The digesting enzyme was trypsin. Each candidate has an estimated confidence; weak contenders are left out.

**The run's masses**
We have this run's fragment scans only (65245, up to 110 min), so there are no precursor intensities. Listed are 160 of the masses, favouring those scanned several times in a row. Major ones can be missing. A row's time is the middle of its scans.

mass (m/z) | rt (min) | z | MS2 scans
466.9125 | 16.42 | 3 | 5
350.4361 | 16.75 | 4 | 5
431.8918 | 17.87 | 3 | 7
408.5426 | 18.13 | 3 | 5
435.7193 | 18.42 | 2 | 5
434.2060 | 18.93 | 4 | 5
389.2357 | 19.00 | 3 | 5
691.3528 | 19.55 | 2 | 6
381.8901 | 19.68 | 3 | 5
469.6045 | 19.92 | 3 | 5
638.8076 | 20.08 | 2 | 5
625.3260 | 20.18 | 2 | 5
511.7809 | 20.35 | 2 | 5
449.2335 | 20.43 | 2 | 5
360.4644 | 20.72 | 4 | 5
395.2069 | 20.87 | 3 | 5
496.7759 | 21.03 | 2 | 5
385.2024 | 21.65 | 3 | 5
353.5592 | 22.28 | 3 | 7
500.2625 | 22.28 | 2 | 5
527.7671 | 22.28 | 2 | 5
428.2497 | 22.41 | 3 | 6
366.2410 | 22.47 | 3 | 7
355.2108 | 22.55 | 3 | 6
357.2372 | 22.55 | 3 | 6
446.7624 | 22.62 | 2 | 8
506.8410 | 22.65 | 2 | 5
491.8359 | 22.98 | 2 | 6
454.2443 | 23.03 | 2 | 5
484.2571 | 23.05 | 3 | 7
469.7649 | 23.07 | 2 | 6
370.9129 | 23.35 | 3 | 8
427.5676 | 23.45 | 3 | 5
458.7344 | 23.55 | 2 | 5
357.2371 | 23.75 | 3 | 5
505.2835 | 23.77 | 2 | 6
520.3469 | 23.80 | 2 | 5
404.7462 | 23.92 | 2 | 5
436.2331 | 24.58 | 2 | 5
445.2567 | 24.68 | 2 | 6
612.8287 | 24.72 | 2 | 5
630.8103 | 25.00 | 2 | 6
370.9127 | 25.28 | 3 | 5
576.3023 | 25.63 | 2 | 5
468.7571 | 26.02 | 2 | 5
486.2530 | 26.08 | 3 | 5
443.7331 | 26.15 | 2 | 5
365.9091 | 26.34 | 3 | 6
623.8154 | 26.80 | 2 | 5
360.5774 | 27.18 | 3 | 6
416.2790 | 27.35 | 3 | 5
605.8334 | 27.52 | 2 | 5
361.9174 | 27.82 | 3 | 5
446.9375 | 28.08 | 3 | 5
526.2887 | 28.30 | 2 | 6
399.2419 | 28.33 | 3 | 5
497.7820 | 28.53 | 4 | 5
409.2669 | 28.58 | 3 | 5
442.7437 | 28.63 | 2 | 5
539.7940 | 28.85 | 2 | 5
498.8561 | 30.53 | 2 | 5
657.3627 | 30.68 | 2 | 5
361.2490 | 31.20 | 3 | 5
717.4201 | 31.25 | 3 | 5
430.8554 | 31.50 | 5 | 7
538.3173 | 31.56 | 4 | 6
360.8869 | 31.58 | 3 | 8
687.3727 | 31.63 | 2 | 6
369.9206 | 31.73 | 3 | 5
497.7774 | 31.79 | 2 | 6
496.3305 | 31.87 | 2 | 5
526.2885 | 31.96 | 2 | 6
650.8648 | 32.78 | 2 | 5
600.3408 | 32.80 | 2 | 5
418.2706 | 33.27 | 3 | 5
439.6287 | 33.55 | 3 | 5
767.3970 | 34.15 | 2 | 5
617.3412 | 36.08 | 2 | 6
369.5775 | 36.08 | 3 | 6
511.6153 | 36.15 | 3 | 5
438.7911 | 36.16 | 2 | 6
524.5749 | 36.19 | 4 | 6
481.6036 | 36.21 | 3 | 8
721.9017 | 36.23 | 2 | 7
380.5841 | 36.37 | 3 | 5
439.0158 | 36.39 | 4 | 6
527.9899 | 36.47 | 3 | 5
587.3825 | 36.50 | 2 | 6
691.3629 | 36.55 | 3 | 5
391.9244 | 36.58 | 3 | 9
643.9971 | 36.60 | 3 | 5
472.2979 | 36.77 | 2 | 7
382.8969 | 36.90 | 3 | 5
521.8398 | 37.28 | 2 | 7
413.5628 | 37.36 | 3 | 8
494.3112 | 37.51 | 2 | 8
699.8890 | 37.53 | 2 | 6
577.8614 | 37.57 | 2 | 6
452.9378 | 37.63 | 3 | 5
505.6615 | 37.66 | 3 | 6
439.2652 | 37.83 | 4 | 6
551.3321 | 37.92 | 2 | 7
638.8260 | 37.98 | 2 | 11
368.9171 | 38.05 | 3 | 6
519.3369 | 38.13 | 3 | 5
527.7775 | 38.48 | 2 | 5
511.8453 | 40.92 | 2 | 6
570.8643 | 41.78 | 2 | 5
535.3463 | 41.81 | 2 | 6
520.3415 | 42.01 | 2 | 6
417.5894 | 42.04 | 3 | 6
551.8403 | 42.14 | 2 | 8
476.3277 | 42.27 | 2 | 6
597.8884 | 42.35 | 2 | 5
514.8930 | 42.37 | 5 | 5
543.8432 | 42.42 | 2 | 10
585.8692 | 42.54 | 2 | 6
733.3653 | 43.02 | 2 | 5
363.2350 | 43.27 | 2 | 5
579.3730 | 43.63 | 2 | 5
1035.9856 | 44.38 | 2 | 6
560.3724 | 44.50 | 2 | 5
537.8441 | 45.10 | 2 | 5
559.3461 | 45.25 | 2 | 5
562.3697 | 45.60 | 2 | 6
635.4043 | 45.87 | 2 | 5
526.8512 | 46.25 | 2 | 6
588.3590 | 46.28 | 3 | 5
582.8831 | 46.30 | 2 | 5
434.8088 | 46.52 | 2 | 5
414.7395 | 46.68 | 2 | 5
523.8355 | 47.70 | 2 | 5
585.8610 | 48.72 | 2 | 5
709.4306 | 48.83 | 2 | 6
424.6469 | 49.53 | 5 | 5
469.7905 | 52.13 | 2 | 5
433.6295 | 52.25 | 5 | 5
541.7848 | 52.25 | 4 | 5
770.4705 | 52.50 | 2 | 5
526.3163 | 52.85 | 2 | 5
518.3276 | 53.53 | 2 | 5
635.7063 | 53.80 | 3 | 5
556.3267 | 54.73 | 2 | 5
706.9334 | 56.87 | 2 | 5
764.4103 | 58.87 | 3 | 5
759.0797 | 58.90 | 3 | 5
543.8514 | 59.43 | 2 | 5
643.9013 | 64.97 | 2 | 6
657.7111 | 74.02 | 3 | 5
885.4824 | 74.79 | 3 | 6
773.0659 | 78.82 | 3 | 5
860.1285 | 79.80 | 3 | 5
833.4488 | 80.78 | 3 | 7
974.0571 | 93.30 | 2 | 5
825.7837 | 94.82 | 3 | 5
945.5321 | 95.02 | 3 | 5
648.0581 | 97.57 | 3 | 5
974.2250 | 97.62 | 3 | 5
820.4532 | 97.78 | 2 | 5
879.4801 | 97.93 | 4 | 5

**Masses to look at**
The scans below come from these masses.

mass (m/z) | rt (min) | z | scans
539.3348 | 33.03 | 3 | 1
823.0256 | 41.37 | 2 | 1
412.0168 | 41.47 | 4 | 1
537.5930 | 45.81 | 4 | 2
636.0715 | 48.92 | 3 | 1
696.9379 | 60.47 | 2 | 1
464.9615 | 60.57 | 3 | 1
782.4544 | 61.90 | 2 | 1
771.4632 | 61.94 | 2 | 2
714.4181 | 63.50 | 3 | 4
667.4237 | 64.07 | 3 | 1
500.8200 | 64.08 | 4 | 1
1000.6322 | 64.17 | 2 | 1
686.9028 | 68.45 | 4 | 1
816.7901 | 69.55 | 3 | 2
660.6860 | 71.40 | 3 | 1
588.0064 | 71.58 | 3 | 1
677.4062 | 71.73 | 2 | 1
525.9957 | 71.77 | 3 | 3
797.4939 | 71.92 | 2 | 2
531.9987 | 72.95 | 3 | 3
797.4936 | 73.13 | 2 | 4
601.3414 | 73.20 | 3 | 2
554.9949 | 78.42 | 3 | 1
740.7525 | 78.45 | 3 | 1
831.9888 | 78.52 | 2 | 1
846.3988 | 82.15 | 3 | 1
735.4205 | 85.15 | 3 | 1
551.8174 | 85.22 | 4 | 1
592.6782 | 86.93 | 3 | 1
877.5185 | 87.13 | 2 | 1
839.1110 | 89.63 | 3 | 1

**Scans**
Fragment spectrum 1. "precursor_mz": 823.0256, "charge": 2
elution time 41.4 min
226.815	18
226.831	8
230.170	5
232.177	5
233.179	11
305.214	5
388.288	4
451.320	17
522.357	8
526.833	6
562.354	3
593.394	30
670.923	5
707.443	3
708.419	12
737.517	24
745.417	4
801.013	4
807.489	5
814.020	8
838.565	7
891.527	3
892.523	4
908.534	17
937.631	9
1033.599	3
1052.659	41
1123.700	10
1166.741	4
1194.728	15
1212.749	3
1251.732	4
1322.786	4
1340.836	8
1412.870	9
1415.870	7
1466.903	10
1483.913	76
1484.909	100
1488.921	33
Matched peaks: y1 +K(tmtpro) at 451.320 | y2 +A at 522.357 | y3 +A at 593.394 | y4 +D at 708.419 | y5 +V at 807.489 | y6 +T at 908.534 | b1 +(tmtpro)-K(tmtpro) at 737.517 | b2 +T at 838.565 | b3 +V at 937.631 | b4 +D at 1052.659 | b4²⁺ at 526.833 | b5 +A at 1123.700 | b5²⁺ at 562.354 | b6 +A at 1194.728 | a6 at 1166.741 | precursor-H2O²⁺ at 814.020 | cleaved tag at 305.214
Possible peptides:
1. (tmtpro)-K(tmtpro)TVDAAK(tmtpro) (99%)

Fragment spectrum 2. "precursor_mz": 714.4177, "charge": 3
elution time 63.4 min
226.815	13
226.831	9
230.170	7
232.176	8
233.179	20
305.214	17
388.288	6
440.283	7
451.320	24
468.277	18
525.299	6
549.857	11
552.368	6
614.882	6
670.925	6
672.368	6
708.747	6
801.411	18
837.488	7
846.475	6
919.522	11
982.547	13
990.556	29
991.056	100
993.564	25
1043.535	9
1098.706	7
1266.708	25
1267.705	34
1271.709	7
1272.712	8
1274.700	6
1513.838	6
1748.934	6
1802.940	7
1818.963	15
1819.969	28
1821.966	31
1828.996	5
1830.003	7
Matched peaks: y1 +K(tmtpro) at 451.320 | y5 at 1098.706 | y5²⁺ at 549.857 | y7²⁺ +IE at 670.925 | y10²⁺ +GFE at 837.488 | b1 +(tmtpro)-Y at 468.277 | b2 +G at 525.299 | b3 +F at 672.368 | b4 +E at 801.411 | b6 +IE at 1043.535 | a1 at 440.283 | precursor-NH3³⁺ at 708.747 | cleaved tag at 305.214
Possible peptides:
1. (tmtpro)-YGFEIEGTGK(tmtpro)K(tmtpro) (99%)

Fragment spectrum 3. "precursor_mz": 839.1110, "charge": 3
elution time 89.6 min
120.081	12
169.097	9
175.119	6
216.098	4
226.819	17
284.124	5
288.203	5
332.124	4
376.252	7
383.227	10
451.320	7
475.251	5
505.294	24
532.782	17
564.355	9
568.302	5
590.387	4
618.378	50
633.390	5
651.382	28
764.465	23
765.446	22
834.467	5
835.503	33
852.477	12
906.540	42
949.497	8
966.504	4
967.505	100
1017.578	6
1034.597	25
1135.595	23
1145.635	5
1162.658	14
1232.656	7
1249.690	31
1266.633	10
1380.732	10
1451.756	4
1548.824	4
Matched peaks: y1 +R at 175.119 | y2 +L at 288.203 | y4 +YL at 564.355 | y5 +S at 651.382 | y6 +L at 764.465 | y7 +A at 835.503 | y8 +A at 906.540 | y9 +Q at 1034.597 | y10 +Q at 1162.658 | y11 +S at 1249.690 | y12 +M at 1380.732 | y13 +A at 1451.756 | y14 +P at 1548.824 | b1 +(tmtpro)-A at 376.252 | b2 +E at 505.294 | b3 +I at 618.378 | b4 +F at 765.446 | b5 +S at 852.477 | b6 +D at 967.505 | b8 +PA at 1135.595 | b9 +M at 1266.633 | y9-NH3 at 1017.578 | y10-NH3 at 1145.635 | y11-NH3 at 1232.656 | b5-H2O at 834.467 | b6-H2O at 949.497 | a3 at 590.387 | internal-PA at 169.097 | internal-SQ at 216.098 | internal-DPA at 284.124 | imm(F) at 120.081
Possible peptides:
1. (tmtpro)-AEIFSDPAMSQQAALSYLLR (99%)

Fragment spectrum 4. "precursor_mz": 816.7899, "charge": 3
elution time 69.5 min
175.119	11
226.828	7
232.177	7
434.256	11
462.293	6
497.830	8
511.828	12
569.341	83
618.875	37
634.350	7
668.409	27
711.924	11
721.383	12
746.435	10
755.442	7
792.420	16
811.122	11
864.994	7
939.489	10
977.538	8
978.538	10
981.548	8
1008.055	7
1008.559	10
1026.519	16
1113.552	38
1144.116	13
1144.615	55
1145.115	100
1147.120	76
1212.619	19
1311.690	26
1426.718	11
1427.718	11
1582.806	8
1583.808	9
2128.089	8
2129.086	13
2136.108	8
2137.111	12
Matched peaks: y1 +R at 175.119 | y6 at 634.350 | y7 +S at 721.383 | y8 +A at 792.420 | y9 +F at 939.489 | y10 +S at 1026.519 | y11 +S at 1113.552 | y12 +V at 1212.619 | y13 +V at 1311.690 | y14 +D at 1426.718 | y16 +GV at 1582.806 | y17²⁺ +K(tmtpro) at 1008.055 | b1 +(tmtpro)-E at 434.256 | b3²⁺ +K(tmtpro)G at 462.293 | b4²⁺ +V at 511.828 | b5²⁺ +D at 569.341 | b6²⁺ +V at 618.875 | b7²⁺ +V at 668.409 | b8²⁺ +S at 711.924 | b9²⁺ +S at 755.442 | b9-H2O²⁺ at 746.435 | precursor-NH3³⁺ at 811.122 | y17²⁺ isotope at 1008.559 | y14 isotope at 1427.718 | y16 isotope at 1583.808
Possible peptides:
1. (tmtpro)-EK(tmtpro)GVDVVSSFASSSTLAR (99%)

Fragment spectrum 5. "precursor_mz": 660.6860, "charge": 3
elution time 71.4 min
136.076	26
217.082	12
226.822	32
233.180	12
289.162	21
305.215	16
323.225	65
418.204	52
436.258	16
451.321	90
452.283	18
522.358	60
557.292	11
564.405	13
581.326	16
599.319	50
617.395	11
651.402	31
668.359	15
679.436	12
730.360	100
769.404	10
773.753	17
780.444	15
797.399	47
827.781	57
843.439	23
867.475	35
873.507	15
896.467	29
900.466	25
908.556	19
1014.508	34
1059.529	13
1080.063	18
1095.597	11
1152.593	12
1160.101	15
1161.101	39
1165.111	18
Matched peaks: y1 +K(tmtpro) at 451.321 | y2 +A at 522.358 | y3 +E at 651.402 | y4 +E at 780.444 | y5 +S at 867.475 | b1 +(tmtpro)-M at 436.258 | b2 +Y at 599.319 | b3 +M at 730.360 | b4 +I at 843.439 | b5 +G at 900.466 | b6 +N at 1014.508 | internal-SE at 217.082 | imm(Y) at 136.076 | cleaved tag at 305.215
Possible peptides:
1. (tmtpro)-MYMIGNVSEEAK(tmtpro) (99%)

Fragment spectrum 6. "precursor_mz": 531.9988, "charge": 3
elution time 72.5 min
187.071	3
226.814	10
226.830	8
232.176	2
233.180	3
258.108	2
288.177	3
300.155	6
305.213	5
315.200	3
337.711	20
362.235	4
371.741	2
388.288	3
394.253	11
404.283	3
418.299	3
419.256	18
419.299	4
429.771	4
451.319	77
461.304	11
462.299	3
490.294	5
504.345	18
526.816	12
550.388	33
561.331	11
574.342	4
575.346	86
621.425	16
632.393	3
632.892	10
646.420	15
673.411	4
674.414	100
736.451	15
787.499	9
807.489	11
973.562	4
Matched peaks: y1 +K(tmtpro) at 451.319 | y2 +V at 550.388 | y3 +A at 621.425 | y4 +D at 736.451 | y5 +A at 807.489 | b1 +(tmtpro)-G at 362.235 | b2 +V at 461.304 | b3 +N at 575.346 | b4 +V at 674.414 | b5 +L at 787.499 | b7 +AD at 973.562 | a4 at 646.420 | internal-AD at 187.071 | internal-ADA at 258.108 | internal-LAD at 300.155 | cleaved tag at 305.213
Possible peptides:
1. (tmtpro)-GVNVLADAVK(tmtpro) (99%)

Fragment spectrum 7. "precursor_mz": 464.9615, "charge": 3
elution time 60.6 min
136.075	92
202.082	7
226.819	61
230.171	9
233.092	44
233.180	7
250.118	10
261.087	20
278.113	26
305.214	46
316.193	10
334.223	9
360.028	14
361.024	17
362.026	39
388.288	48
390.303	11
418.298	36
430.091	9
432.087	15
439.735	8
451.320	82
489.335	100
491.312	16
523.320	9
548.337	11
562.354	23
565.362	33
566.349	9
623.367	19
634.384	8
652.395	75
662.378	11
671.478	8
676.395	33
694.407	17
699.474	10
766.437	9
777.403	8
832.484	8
Matched peaks: y1 +K(tmtpro) at 451.320 | y2 +D at 566.349 | y3 +G at 623.367 | y4 +A at 694.407 | b1 +(tmtpro)-L at 418.298 | b2 +A at 489.335 | b4 +PI at 699.474 | y2-H2O at 548.337 | y4-H2O at 676.395 | a1 at 390.303 | a4 at 671.478 | cleaved tag at 305.214
Possible peptides:
1. (tmtpro)-LAPIAGDK(tmtpro) (99%)

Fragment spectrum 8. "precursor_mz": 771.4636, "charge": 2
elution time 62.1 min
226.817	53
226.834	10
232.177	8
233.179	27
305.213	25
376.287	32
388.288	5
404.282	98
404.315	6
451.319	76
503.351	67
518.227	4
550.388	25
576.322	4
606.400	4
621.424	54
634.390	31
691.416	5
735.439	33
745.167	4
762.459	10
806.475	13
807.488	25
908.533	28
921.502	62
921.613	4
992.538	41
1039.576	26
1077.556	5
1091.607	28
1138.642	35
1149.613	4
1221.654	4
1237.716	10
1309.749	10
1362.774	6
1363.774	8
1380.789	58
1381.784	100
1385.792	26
Matched peaks: y1 +K(tmtpro) at 451.319 | y2 +V at 550.388 | y3 +A at 621.424 | y5 +AD at 807.488 | y6 +T at 908.533 | y7 +M at 1039.576 | y8 +V at 1138.642 | b1 +(tmtpro)-V at 404.282 | b2 +V at 503.351 | b3 +M at 634.390 | b4 +T at 735.439 | b5 +A at 806.475 | b6 +D at 921.502 | b7 +A at 992.538 | b8 +V at 1091.607 | a1 at 376.287 | a3 at 606.400 | precursor-H2O²⁺ at 762.459 | cleaved tag at 305.213
Possible peptides:
1. (tmtpro)-VVMTADAVK(tmtpro) (99%)

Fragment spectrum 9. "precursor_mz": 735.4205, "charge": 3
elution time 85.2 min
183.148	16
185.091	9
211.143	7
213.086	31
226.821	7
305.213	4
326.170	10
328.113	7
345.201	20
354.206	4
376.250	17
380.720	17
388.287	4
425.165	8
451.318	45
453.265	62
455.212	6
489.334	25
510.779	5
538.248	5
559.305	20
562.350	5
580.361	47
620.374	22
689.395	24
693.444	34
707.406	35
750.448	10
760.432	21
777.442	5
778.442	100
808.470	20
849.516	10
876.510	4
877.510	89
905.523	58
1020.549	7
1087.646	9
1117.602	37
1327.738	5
Matched peaks: y1 +K(tmtpro) at 451.318 | y2 +E at 580.361 | y3 +L at 693.444 | y4 +D at 808.470 | y5 +P at 905.523 | y5²⁺ at 453.265 | y6 +D at 1020.549 | y6²⁺ at 510.779 | y7 +P at 1117.602 | y7²⁺ at 559.305 | y9 +PI at 1327.738 | b1 +(tmtpro)-A at 376.250 | b2 +L at 489.334 | b3 +M at 620.374 | b4 +S at 707.406 | b5 +A at 778.442 | b6 +V at 877.510 | b8 +PI at 1087.646 | y2-H2O at 562.350 | b4-H2O at 689.395 | b5-H2O at 760.432 | a5 at 750.448 | a6 at 849.516 | internal-PI-CO at 183.148 | internal-PD-CO at 185.091 | internal-PI at 211.143 | internal-PD at 213.086 | internal-IPD at 326.170 | internal-DPD at 328.113 | internal-PDPD at 425.165 | internal-PDLE at 455.212 | internal-PDPDL at 538.248 | cleaved tag at 305.213
Possible peptides:
1. (tmtpro)-ALMSAVPIPDPDLEK(tmtpro) (99%)

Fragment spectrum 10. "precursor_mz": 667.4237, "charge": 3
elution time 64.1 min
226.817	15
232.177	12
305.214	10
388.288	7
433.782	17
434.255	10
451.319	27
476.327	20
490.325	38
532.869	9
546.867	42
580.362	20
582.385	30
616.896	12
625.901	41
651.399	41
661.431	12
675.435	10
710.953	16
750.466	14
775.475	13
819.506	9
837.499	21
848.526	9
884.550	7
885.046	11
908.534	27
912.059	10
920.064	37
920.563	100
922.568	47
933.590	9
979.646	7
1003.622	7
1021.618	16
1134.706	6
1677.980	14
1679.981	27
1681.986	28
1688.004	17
Matched peaks: y1 +K(tmtpro) at 451.319 | y2 +E at 580.362 | y3 +A at 651.399 | y4 +V at 750.466 | y5 +S at 837.499 | y6 +A at 908.534 | y7 +I at 1021.618 | y8 +I at 1134.706 | b1 +(tmtpro)-E at 434.255 | b2²⁺ +K(tmtpro) at 433.782 | b3 +I at 979.646 | b3²⁺ at 490.325 | b4²⁺ +I at 546.867 | b5²⁺ +A at 582.385 | b6²⁺ +S at 625.901 | b7²⁺ +V at 675.435 | b8²⁺ +A at 710.953 | b9²⁺ +E at 775.475 | b6-H2O²⁺ at 616.896 | cleaved tag at 305.214
Possible peptides:
1. (tmtpro)-EK(tmtpro)IIASVAEK(tmtpro) (99%)

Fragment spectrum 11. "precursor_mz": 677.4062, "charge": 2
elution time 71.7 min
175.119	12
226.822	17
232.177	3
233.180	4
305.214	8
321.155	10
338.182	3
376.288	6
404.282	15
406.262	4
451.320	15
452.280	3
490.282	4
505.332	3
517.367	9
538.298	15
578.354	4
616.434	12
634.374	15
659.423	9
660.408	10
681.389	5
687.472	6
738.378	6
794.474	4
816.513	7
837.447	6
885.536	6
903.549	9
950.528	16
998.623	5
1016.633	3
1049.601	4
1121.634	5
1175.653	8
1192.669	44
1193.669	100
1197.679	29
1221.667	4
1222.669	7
Matched peaks: y1 +R at 175.119 | y2 +Y at 338.182 | y4 +SL at 538.298 | y6 +AE at 738.378 | y7 +V at 837.447 | y8 +L at 950.528 | b1 +(tmtpro)-V at 404.282 | b2 +L at 517.367 | b3 +V at 616.434 | b4 +A at 687.472 | b5 +E at 816.513 | b6 +S at 903.549 | b7 +L at 1016.633 | y2-NH3 at 321.155 | b6-H2O at 885.536 | b7-H2O at 998.623 | a1 at 376.288 | cleaved tag at 305.214
Possible peptides:
1. (tmtpro)-VLVAESLYR (99%)

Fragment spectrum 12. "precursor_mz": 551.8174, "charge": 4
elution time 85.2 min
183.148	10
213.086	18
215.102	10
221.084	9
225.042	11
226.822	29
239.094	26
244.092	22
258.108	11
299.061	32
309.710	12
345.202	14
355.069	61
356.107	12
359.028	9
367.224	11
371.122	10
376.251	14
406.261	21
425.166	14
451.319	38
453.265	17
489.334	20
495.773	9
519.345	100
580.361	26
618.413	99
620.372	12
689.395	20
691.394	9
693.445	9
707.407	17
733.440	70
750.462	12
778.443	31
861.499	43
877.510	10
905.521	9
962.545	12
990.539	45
The same neutral mass as scan 9, at another charge and at about the same time. The peaks in common include that scan's b4, b5, b6, y1, y2, y3, y5 and y5²⁺.
Matched peaks: y1 +K(tmtpro) at 451.319 | y2 +E at 580.361 | y3 +L at 693.445 | y5 +PD at 905.521 | y5²⁺ at 453.265 | b1 +(tmtpro)-A at 376.251 | b2 +L at 489.334 | b3 +M at 620.372 | b4 +S at 707.407 | b5 +A at 778.443 | b6 +V at 877.510 | b4-H2O at 689.395 | internal-PDPD at 425.166
Possible peptides:
1. (tmtpro)-ALMSAVPIPDPDLEK(tmtpro) (99%)

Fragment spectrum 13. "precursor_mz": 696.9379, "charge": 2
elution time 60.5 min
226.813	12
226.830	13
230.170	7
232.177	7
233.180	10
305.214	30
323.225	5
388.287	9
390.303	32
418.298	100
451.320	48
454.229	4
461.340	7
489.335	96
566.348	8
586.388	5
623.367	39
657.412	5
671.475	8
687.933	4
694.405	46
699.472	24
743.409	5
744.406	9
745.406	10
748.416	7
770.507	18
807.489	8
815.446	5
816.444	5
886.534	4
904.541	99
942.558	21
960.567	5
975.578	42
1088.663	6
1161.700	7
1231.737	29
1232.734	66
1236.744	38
The same neutral mass as scan 7, at another charge and at about the same time. The peaks in common include scan 7's b1, b2, b4, y1, y2, y3 and y4.
Matched peaks: y1 +K(tmtpro) at 451.320 | y2 +D at 566.348 | y3 +G at 623.367 | y4 +A at 694.405 | y5 +I at 807.489 | y6 +P at 904.541 | y7 +A at 975.578 | b1 +(tmtpro)-L at 418.298 | b2 +A at 489.335 | b3 +P at 586.388 | b4 +I at 699.472 | b5 +A at 770.507 | b7 +GD at 942.558 | y6-H2O at 886.534 | a1 at 390.303 | a2 at 461.340 | a4 at 671.475 | precursor-H2O²⁺ at 687.933 | internal-PIAGD at 454.229 | cleaved tag at 305.214
Possible peptides:
1. (tmtpro)-LAPIAGDK(tmtpro) (99%)

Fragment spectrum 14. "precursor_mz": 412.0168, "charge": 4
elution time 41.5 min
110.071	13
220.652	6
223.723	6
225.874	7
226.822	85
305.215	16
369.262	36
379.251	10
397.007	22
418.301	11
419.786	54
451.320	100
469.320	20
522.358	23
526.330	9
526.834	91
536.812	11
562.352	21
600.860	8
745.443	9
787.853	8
Same neutral mass as scan 1, at another charge and at about the same time. Recurring here: scan 1's b4²⁺, b5²⁺, y1 and y2.
Matched peaks: y1 +K(tmtpro) at 451.320 | y2 +A at 522.358 | b1²⁺ +(tmtpro)-K(tmtpro) at 369.262 | b2²⁺ +T at 419.786 | b3²⁺ +V at 469.320 | b4²⁺ +D at 526.834 | b5²⁺ +A at 562.352 | cleaved tag at 305.215
Possible peptides:
1. (tmtpro)-K(tmtpro)TVDAAK(tmtpro) (99%)

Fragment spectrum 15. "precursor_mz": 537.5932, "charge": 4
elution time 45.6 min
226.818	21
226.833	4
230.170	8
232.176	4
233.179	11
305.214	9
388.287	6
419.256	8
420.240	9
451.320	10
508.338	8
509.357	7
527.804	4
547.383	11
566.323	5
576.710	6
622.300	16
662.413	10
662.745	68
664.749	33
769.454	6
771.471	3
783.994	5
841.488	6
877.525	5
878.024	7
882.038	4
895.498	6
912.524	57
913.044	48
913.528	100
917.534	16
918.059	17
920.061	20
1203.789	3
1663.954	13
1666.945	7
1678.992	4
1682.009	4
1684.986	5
Matched peaks: y1 +K(tmtpro) at 451.320 | y4²⁺ +PLK(tmtpro) at 547.383 | y5³⁺ +K(tmtpro) at 509.357 | y7³⁺ +SD at 576.710 | b1 +(tmtpro)-D at 420.240 | b3 +SD at 622.300 | b4²⁺ +K(tmtpro) at 527.804 | cleaved tag at 305.214
Possible peptides:
1. (tmtpro)-DSDK(tmtpro)PLK(tmtpro)K(tmtpro) (90%)

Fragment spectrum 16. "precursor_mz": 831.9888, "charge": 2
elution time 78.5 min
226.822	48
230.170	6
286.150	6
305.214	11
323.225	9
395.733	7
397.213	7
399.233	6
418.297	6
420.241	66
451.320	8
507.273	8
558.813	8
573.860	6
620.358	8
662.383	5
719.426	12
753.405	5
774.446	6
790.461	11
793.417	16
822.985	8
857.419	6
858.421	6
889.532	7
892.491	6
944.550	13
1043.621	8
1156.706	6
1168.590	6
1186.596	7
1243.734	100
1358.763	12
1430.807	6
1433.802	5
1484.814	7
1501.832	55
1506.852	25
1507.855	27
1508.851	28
Matched peaks: y7 at 774.446 | y9 +AV at 944.550 | y10 +V at 1043.621 | y11 +L at 1156.706 | y12 +S at 1243.734 | b1 +(tmtpro)-N(deam) at 420.241 | b2 +S at 507.273 | b3 +L at 620.358 | b4 +V at 719.426 | b5 +A at 790.461 | b6 +V at 889.532 | y2-NH3 at 286.150 | y3-NH3 at 399.233 | precursor-H2O²⁺ at 822.985 | cleaved tag at 305.214
Possible peptides:
1. (tmtpro)-N(deam)SLVAVSTGLLQR (99%)

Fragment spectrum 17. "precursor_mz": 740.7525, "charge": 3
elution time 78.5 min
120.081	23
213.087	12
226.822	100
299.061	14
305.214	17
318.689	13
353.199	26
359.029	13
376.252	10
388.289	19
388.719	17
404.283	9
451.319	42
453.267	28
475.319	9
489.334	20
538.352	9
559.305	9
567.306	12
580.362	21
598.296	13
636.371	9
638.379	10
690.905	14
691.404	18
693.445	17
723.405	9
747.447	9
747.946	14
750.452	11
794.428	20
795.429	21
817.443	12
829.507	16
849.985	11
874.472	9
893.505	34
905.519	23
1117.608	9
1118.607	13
Compared with scan 12, the neutral mass is about 16.00 Da heavier. Shared peaks include scan 12's b1, b2, y1, y2, y3, y5 and y5²⁺. Moved by the same mass: that scan's b3 to 636.371, b4 to 723.405, b5 to 794.428, b6 to 893.505.
Matched peaks: y1 +K(tmtpro) at 451.319 | y2 +E at 580.362 | y3 +L at 693.445 | y5 +PD at 905.519 | y5²⁺ at 453.267 | y7 +PD at 1117.608 | y7²⁺ at 559.305 | b1 +(tmtpro)-A at 376.252 | b2 +L at 489.334 | b3 +M(ox) at 636.371 | b4 +S at 723.405 | b5 +A at 794.428 | b6 +V at 893.505 | b6-CH4SO at 829.507 | cleaved tag at 305.214
Possible peptides:
1. (tmtpro)-ALM(ox)SAVPIPDPDLEK(tmtpro) (99%)

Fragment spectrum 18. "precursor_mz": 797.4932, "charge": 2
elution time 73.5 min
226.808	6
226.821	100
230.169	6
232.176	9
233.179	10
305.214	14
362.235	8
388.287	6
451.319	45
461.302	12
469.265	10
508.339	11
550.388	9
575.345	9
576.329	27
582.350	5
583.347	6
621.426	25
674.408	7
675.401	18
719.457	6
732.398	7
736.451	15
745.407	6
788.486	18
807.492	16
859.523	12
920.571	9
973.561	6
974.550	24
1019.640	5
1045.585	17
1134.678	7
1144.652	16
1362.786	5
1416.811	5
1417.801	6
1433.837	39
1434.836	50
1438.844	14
The same neutral mass as scan 6, in a different charge state. Recurring here: scan 6's b3, b4, b7, y1, y2, y3, y4 and y5.
Matched peaks: y1 +K(tmtpro) at 451.319 | y2 +V at 550.388 | y3 +A at 621.426 | y4 +D at 736.451 | y5 +A at 807.492 | y6 +L at 920.571 | y7 +V at 1019.640 | b1 +(tmtpro)-G at 362.235 | b2 +V at 461.302 | b3 +N at 575.345 | b4 +V at 674.408 | b7 +LAD at 973.561 | precursor-H2O²⁺ at 788.486 | cleaved tag at 305.214
Possible peptides:
1. (tmtpro)-GVNVLADAVK(tmtpro) (99%)

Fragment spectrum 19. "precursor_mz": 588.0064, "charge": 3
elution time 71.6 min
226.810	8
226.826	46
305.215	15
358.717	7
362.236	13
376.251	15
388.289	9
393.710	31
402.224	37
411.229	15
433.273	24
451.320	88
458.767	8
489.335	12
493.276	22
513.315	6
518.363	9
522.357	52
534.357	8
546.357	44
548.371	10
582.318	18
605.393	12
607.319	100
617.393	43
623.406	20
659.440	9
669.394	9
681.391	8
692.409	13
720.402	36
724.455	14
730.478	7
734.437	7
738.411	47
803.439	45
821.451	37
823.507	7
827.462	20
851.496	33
Matched peaks: y1 +K(tmtpro) at 451.320 | y3 +AM(ox) at 669.394 | b2 +(tmtpro)-NY at 582.318 | b3 +V at 681.391 | b4 +G at 738.411 | b5 +L at 851.496 | y2-CH4SO at 534.357 | y3-CH4SO at 605.393 | y4-CH4SO at 734.437 | b4-H2O at 720.402 | cleaved tag at 305.215
Possible peptides:
1. (tmtpro)-NYVGLIEAM(ox)K(tmtpro) (95%)

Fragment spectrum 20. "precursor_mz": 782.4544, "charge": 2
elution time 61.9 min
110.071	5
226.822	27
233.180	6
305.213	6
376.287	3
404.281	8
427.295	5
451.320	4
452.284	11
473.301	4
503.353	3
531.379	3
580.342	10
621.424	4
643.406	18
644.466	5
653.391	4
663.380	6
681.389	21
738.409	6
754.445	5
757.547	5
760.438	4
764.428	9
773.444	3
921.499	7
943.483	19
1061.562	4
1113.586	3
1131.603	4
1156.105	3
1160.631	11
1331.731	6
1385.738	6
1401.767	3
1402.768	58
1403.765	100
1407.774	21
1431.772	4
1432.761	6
Matched peaks: y1 +K(tmtpro) at 451.320 | y3 +AV at 621.424 | y7 at 1061.562 | y8 +V at 1160.631 | b1 +(tmtpro)-V at 404.281 | b2 +V at 503.353 | b6 at 943.483 | b8 +AV at 1113.586 | a1 at 376.287 | precursor-H2O²⁺ at 773.444 | cleaved tag at 305.213
Possible peptides:
1. (tmtpro)-VVMTADAVK(tmtpro), carrying a sodium ion in place of a proton (+21.982 Da) at an undetermined site (40%)
2. other (60%)

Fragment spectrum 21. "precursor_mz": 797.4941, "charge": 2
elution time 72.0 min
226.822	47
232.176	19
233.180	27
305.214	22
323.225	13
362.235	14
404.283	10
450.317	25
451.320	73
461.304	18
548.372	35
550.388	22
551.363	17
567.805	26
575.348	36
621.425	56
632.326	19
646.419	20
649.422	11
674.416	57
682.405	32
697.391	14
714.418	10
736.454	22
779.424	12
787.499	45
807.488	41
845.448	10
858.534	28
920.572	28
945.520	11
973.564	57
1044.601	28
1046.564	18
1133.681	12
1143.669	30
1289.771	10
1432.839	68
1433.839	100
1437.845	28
The same neutral mass as scan 6, in a different charge state. Shared peaks include that scan's b4, b5, b7, y1, y2, y3, y4 and y5.
Matched peaks: y1 +K(tmtpro) at 451.320 | y2 +V at 550.388 | y3 +A at 621.425 | y4 +D at 736.454 | y5 +A at 807.488 | y6 +L at 920.572 | y8 +NV at 1133.681 | b1 +(tmtpro)-G at 362.235 | b2 +V at 461.304 | b3 +N at 575.348 | b4 +V at 674.416 | b5 +L at 787.499 | b6 +A at 858.534 | b7 +D at 973.564 | b8 +A at 1044.601 | b9 +V at 1143.669 | a4 at 646.419 | cleaved tag at 305.214
Possible peptides:
1. (tmtpro)-GVNVLADAVK(tmtpro) (99%)

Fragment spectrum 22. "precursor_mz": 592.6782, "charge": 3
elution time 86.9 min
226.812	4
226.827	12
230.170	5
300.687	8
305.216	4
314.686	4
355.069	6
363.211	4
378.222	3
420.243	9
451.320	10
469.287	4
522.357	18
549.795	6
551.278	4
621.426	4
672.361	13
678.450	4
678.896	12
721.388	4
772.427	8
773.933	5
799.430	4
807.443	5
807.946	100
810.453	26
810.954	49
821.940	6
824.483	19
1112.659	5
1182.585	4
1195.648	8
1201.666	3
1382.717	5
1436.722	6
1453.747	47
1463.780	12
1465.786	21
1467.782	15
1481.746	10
Matched peaks: y1 +K(tmtpro) at 451.320 | y2 +A at 522.357 | y3 +V at 621.426 | y4 +G at 678.450 | y8 at 1112.659 | y10²⁺ +MI at 678.896 | b1 +(tmtpro)-D at 420.243 | b2 +M at 551.278 | b4 +IG at 721.388 | cleaved tag at 305.216
Possible peptides:
1. (tmtpro)-DMIGILEGVAK(tmtpro) and a sodium ion in place of a proton (+21.982 Da), position not fixed by the fragments (40%)
2. other (60%)

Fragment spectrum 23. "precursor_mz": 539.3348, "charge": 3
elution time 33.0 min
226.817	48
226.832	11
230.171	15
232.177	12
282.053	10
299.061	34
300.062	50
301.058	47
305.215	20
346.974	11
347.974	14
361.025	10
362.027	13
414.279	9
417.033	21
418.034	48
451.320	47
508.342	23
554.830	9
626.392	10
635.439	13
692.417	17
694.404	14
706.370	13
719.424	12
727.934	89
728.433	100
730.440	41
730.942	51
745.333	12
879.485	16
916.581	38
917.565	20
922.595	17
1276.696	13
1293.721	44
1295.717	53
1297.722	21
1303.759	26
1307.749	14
Matched peaks: y1 +K(tmtpro) at 451.320 | y2 +G at 508.342 | y4 +GE at 694.404 | y6 +AN at 879.485 | b3 +(tmtpro)-K(tmtpro)AN at 922.595 | b5²⁺ +GE at 554.830 | cleaved tag at 305.215
Possible peptides:
1. (tmtpro)-K(tmtpro)ANGEGK(tmtpro) (90%)

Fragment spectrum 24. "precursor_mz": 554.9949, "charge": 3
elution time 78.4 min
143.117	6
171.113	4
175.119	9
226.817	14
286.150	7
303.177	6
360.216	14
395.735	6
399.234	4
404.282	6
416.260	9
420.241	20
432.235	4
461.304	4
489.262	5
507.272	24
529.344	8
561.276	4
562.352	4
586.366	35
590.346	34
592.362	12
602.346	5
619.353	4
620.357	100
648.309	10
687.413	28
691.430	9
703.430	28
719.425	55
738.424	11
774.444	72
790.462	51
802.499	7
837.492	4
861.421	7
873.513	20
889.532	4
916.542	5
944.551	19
The same neutral mass as scan 16, at another charge and at about the same time. The peaks in common include that scan's b1, b2, b3, b4, b5, b6, y7 and y9.
Matched peaks: y1 +R at 175.119 | y2 +Q at 303.177 | y3 +L at 416.260 | y4 +L at 529.344 | y5 +G at 586.366 | y6 +T at 687.413 | y7 +S at 774.444 | y8 +V at 873.513 | y9 +A at 944.551 | b1 +(tmtpro)-N(deam) at 420.241 | b2 +S at 507.272 | b3 +L at 620.357 | b4 +V at 719.425 | b5 +A at 790.462 | b6 +V at 889.532 | y2-NH3 at 286.150 | y3-NH3 at 399.234 | b2-H2O at 489.262 | b3-H2O at 602.346 | a3 at 592.362 | a4 at 691.430 | internal-VA-CO at 143.117 | internal-VA at 171.113
Possible peptides:
1. (tmtpro)-N(deam)SLVAVSTGLLQR (99%)

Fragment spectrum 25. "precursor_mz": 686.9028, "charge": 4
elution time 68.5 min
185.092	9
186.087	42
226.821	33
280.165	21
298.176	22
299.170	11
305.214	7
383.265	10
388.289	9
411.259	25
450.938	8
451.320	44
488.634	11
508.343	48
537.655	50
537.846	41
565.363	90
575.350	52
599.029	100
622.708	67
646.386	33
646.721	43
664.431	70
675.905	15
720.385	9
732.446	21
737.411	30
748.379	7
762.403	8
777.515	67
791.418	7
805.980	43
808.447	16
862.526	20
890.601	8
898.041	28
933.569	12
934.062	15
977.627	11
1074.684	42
Matched peaks: y1 +K(tmtpro) at 451.320 | y2 +G at 508.343 | y4 +ND at 737.411 | y5 +A at 808.447 | b4 at 762.403 | b7²⁺ +K(tmtpro)GV at 675.905 | b7³⁺ at 450.938 | b8²⁺ +I at 732.446 | b8³⁺ at 488.634 | b9²⁺ +F at 805.980 | b9³⁺ at 537.655 | b10²⁺ +I at 862.526 | b10³⁺ at 575.350 | b11²⁺ +A at 898.041 | b11³⁺ at 599.029 | b12³⁺ +A at 622.708 | b13³⁺ +A at 646.386 | y4-NH3 at 720.385 | y5-NH3 at 791.418 | internal-AN at 186.087 | cleaved tag at 305.214 | b13³⁺ isotope at 646.721
Possible peptides:
1. (tmtpro)-RADDK(tmtpro)GVIFIAAAANDGK(tmtpro) (99%)

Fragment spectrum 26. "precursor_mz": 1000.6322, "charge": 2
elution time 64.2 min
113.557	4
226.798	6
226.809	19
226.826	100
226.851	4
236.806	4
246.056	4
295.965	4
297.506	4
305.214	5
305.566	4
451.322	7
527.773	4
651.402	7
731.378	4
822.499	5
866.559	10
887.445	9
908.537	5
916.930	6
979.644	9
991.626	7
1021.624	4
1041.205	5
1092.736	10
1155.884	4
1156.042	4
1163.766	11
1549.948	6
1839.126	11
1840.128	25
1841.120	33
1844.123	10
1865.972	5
Same neutral mass as scan 10, in a different charge state and at about the same time. The peaks in common include scan 10's b3, y1, y3, y6 and y7.
Matched peaks: y1 +K(tmtpro) at 451.322 | y3 +AE at 651.402 | y6 +ASV at 908.537 | y7 +I at 1021.624 | b2 +(tmtpro)-EK(tmtpro) at 866.559 | b3 +I at 979.644 | b4 +I at 1092.736 | b5 +A at 1163.766 | b9 at 1549.948 | precursor-H2O²⁺ at 991.626 | cleaved tag at 305.214
Possible peptides:
1. (tmtpro)-EK(tmtpro)IIASVAEK(tmtpro) (99%)

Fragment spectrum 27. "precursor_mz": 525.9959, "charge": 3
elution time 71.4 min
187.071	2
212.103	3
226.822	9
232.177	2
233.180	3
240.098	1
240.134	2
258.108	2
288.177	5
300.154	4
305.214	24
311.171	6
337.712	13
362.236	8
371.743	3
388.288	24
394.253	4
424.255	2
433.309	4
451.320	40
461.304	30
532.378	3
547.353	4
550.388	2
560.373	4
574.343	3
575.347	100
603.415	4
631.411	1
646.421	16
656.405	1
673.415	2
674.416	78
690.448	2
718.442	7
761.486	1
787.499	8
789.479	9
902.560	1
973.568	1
Matched peaks: nothing assigned
Possible peptides: no peptide assigned

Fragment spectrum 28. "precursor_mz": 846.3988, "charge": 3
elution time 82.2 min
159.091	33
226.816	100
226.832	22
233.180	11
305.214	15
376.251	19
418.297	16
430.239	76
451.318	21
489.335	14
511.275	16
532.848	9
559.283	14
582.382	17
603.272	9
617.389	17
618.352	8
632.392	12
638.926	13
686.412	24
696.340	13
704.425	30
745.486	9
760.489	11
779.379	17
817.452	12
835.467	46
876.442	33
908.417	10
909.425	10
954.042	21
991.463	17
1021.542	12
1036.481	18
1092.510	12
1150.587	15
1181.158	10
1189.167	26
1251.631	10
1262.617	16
Matched peaks: y4 at 430.239 | y5 +E at 559.283 | y6 +H at 696.340 | b1 +(tmtpro)-A at 376.251 | b2 +L at 489.335 | b3 +Q at 617.389 | b4 +S at 704.425 | b5 +M at 835.467 | b6 +W at 1021.542 | b7 +E at 1150.587 | b8 +T at 1251.631 | y7-CH4SO at 779.379 | y8-CH4SO at 908.417 | y9-CH4SO at 1036.481 | b4-H2O at 686.412 | b5-H2O at 817.452 | imm(W) at 159.091 | cleaved tag at 305.214 | y8-CH4SO isotope at 909.425
Possible peptides:
1. (tmtpro)-ALQSMWETWQEM(ox)HEPGTR (99%)

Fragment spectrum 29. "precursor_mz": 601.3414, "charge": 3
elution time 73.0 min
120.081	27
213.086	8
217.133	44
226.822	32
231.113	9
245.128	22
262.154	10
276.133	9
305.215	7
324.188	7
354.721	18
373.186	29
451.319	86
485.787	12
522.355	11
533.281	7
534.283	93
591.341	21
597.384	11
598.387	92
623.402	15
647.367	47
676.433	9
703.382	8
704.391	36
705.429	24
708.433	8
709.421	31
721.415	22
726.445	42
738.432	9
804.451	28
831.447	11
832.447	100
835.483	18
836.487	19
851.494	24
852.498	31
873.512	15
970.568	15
Matched peaks: y1 +K(tmtpro) at 451.319 | y2 +F at 598.387 | y3 +Q at 726.445 | y4 +F at 873.512 | y5 +P at 970.568 | y5²⁺ at 485.787 | b3 +(tmtpro)-GGD at 534.283 | b4 +L at 647.367 | b5 +G at 704.391 | b6 +Q at 832.447 | y3-H2O at 708.433 | y3-NH3 at 709.421 | a6 at 804.451 | internal-PF-CO at 217.133 | internal-PF at 245.128 | internal-FQ at 276.133 | internal-QPF at 373.186 | imm(F) at 120.081 | cleaved tag at 305.215
Possible peptides:
1. (tmtpro)-GGDLGQPFQFK(tmtpro) (99%)
Another precursor seems to contribute: (tmtpro)-TAGGLFIPDTAK(tmtpro) (3+, m/z 600.36): y2 at 522.355 | b4 at 591.341 | y3 at 623.402 | y4 at 738.432 | y5 at 835.483 | b6 at 851.494

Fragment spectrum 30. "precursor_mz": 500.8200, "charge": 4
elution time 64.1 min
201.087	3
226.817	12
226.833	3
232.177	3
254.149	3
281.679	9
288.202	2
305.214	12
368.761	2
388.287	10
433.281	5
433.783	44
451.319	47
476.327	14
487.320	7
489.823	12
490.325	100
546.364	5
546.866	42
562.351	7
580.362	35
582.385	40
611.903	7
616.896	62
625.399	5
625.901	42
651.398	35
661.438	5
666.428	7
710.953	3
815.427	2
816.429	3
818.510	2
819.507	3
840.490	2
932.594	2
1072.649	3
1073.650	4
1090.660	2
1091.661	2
Same neutral mass as scan 10, at another charge and at about the same time. Shared peaks include that scan's b3²⁺, b4²⁺, b5²⁺, b6²⁺, b8²⁺, y1, y2 and y3.
Matched peaks: y1 +K(tmtpro) at 451.319 | y2 +E at 580.362 | y3 +A at 651.398 | b2²⁺ +(tmtpro)-EK(tmtpro) at 433.783 | b3²⁺ +I at 490.325 | b4²⁺ +I at 546.866 | b5²⁺ +A at 582.385 | b6²⁺ +S at 625.901 | b8²⁺ +VA at 710.953 | y2-H2O at 562.351 | y2-H2O²⁺ at 281.679 | b6-H2O²⁺ at 616.896 | b7-H2O²⁺ at 666.428 | internal-AE at 201.087 | cleaved tag at 305.214
Possible peptides:
1. (tmtpro)-EK(tmtpro)IIASVAEK(tmtpro) (99%)

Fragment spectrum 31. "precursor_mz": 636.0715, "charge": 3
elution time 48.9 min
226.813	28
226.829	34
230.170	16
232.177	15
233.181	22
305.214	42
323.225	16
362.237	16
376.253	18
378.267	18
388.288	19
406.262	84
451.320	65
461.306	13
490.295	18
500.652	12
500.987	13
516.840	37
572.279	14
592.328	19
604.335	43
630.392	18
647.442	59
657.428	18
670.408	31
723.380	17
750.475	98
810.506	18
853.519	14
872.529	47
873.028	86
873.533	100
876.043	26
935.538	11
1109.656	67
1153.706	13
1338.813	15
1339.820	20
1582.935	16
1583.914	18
Matched peaks: y1 +K(tmtpro) at 451.320 | y3 +PV at 647.442 | y5 +PE at 873.533 | y8²⁺ +PPK(tmtpro) at 750.475 | y8³⁺ at 500.652 | b1 +(tmtpro)-T at 406.262 | b4²⁺ +PPK(tmtpro) at 516.840 | a1 at 378.267 | cleaved tag at 305.214 | y8³⁺ isotope at 500.987
Possible peptides:
1. (tmtpro)-TPPK(tmtpro)PEPVK(tmtpro) as its M+1 isotope (95%)

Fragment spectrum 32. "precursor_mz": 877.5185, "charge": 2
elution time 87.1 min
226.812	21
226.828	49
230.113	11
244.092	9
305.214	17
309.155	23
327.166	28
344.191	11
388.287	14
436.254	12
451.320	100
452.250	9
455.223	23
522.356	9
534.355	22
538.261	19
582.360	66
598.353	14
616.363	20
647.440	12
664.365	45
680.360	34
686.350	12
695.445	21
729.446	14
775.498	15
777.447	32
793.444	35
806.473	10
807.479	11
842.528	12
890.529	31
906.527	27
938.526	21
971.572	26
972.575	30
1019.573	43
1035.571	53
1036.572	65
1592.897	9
Matched peaks: y1 +K(tmtpro) at 451.320 | y2 +A at 522.356 | y5 +EGV at 807.479 | b3 +(tmtpro)-DMI at 664.365 | cleaved tag at 305.214
Possible peptides:
1. (tmtpro)-DMIGILEGVAK(tmtpro) (80%)
2. (tmtpro)-MDIGILEGVAK(tmtpro) (5%)
3. other (15%)
Another precursor seems to contribute: (tmtpro)-M(ox)LDILEPTQQTVDQLMK(tmtpro) (3+, m/z 876.48): y2 at 582.360 | b3 at 680.360 | y3 at 695.445 | b4 at 793.444 | b5 at 906.527 | y5 at 938.526 | b6 at 1035.571

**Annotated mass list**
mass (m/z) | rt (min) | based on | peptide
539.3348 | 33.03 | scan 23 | (tmtpro)-K(tmtpro)ANGEGK(tmtpro)
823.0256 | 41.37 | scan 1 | (tmtpro)-K(tmtpro)TVDAAK(tmtpro)
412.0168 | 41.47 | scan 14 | (tmtpro)-K(tmtpro)TVDAAK(tmtpro)
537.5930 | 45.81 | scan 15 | (tmtpro)-DSDK(tmtpro)PLK(tmtpro)K(tmtpro)
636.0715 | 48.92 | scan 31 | (tmtpro)-TPPK(tmtpro)PEPVK(tmtpro) as its M+1 isotope
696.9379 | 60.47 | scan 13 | (tmtpro)-LAPIAGDK(tmtpro)
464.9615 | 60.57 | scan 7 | (tmtpro)-LAPIAGDK(tmtpro)
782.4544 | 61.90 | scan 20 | (tmtpro)-VVMTADAVK(tmtpro) plus a sodium ion in place of a proton (+21.982 Da), site not determined (only a guess)
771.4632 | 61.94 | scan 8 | (tmtpro)-VVMTADAVK(tmtpro)
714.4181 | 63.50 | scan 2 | (tmtpro)-YGFEIEGTGK(tmtpro)K(tmtpro)
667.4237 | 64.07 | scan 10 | (tmtpro)-EK(tmtpro)IIASVAEK(tmtpro)
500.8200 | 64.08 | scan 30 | (tmtpro)-EK(tmtpro)IIASVAEK(tmtpro)
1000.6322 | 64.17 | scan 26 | (tmtpro)-EK(tmtpro)IIASVAEK(tmtpro)
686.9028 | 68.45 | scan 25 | (tmtpro)-RADDK(tmtpro)GVIFIAAAANDGK(tmtpro)
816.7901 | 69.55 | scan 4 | (tmtpro)-EK(tmtpro)GVDVVSSFASSSTLAR
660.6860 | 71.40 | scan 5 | (tmtpro)-MYMIGNVSEEAK(tmtpro)
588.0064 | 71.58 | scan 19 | (tmtpro)-NYVGLIEAM(ox)K(tmtpro)
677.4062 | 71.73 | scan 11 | (tmtpro)-VLVAESLYR
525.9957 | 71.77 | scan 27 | unlabelled
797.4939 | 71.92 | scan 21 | (tmtpro)-GVNVLADAVK(tmtpro)
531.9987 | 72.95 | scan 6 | (tmtpro)-GVNVLADAVK(tmtpro)
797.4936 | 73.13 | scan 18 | (tmtpro)-GVNVLADAVK(tmtpro)
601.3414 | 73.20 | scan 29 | (tmtpro)-GGDLGQPFQFK(tmtpro)
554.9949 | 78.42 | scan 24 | (tmtpro)-N(deam)SLVAVSTGLLQR
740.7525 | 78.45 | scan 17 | (tmtpro)-ALM(ox)SAVPIPDPDLEK(tmtpro)
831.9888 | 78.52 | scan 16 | (tmtpro)-N(deam)SLVAVSTGLLQR
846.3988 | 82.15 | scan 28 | (tmtpro)-ALQSMWETWQEM(ox)HEPGTR
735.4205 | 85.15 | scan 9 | (tmtpro)-ALMSAVPIPDPDLEK(tmtpro)
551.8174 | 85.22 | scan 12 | (tmtpro)-ALMSAVPIPDPDLEK(tmtpro)
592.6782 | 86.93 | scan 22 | (tmtpro)-DMIGILEGVAK(tmtpro) plus a sodium ion in place of a proton (+21.982 Da), site not determined (only a guess)
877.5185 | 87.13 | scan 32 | (tmtpro)-DMIGILEGVAK(tmtpro) (uncertain)
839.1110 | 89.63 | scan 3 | (tmtpro)-AEIFSDPAMSQQAALSYLLR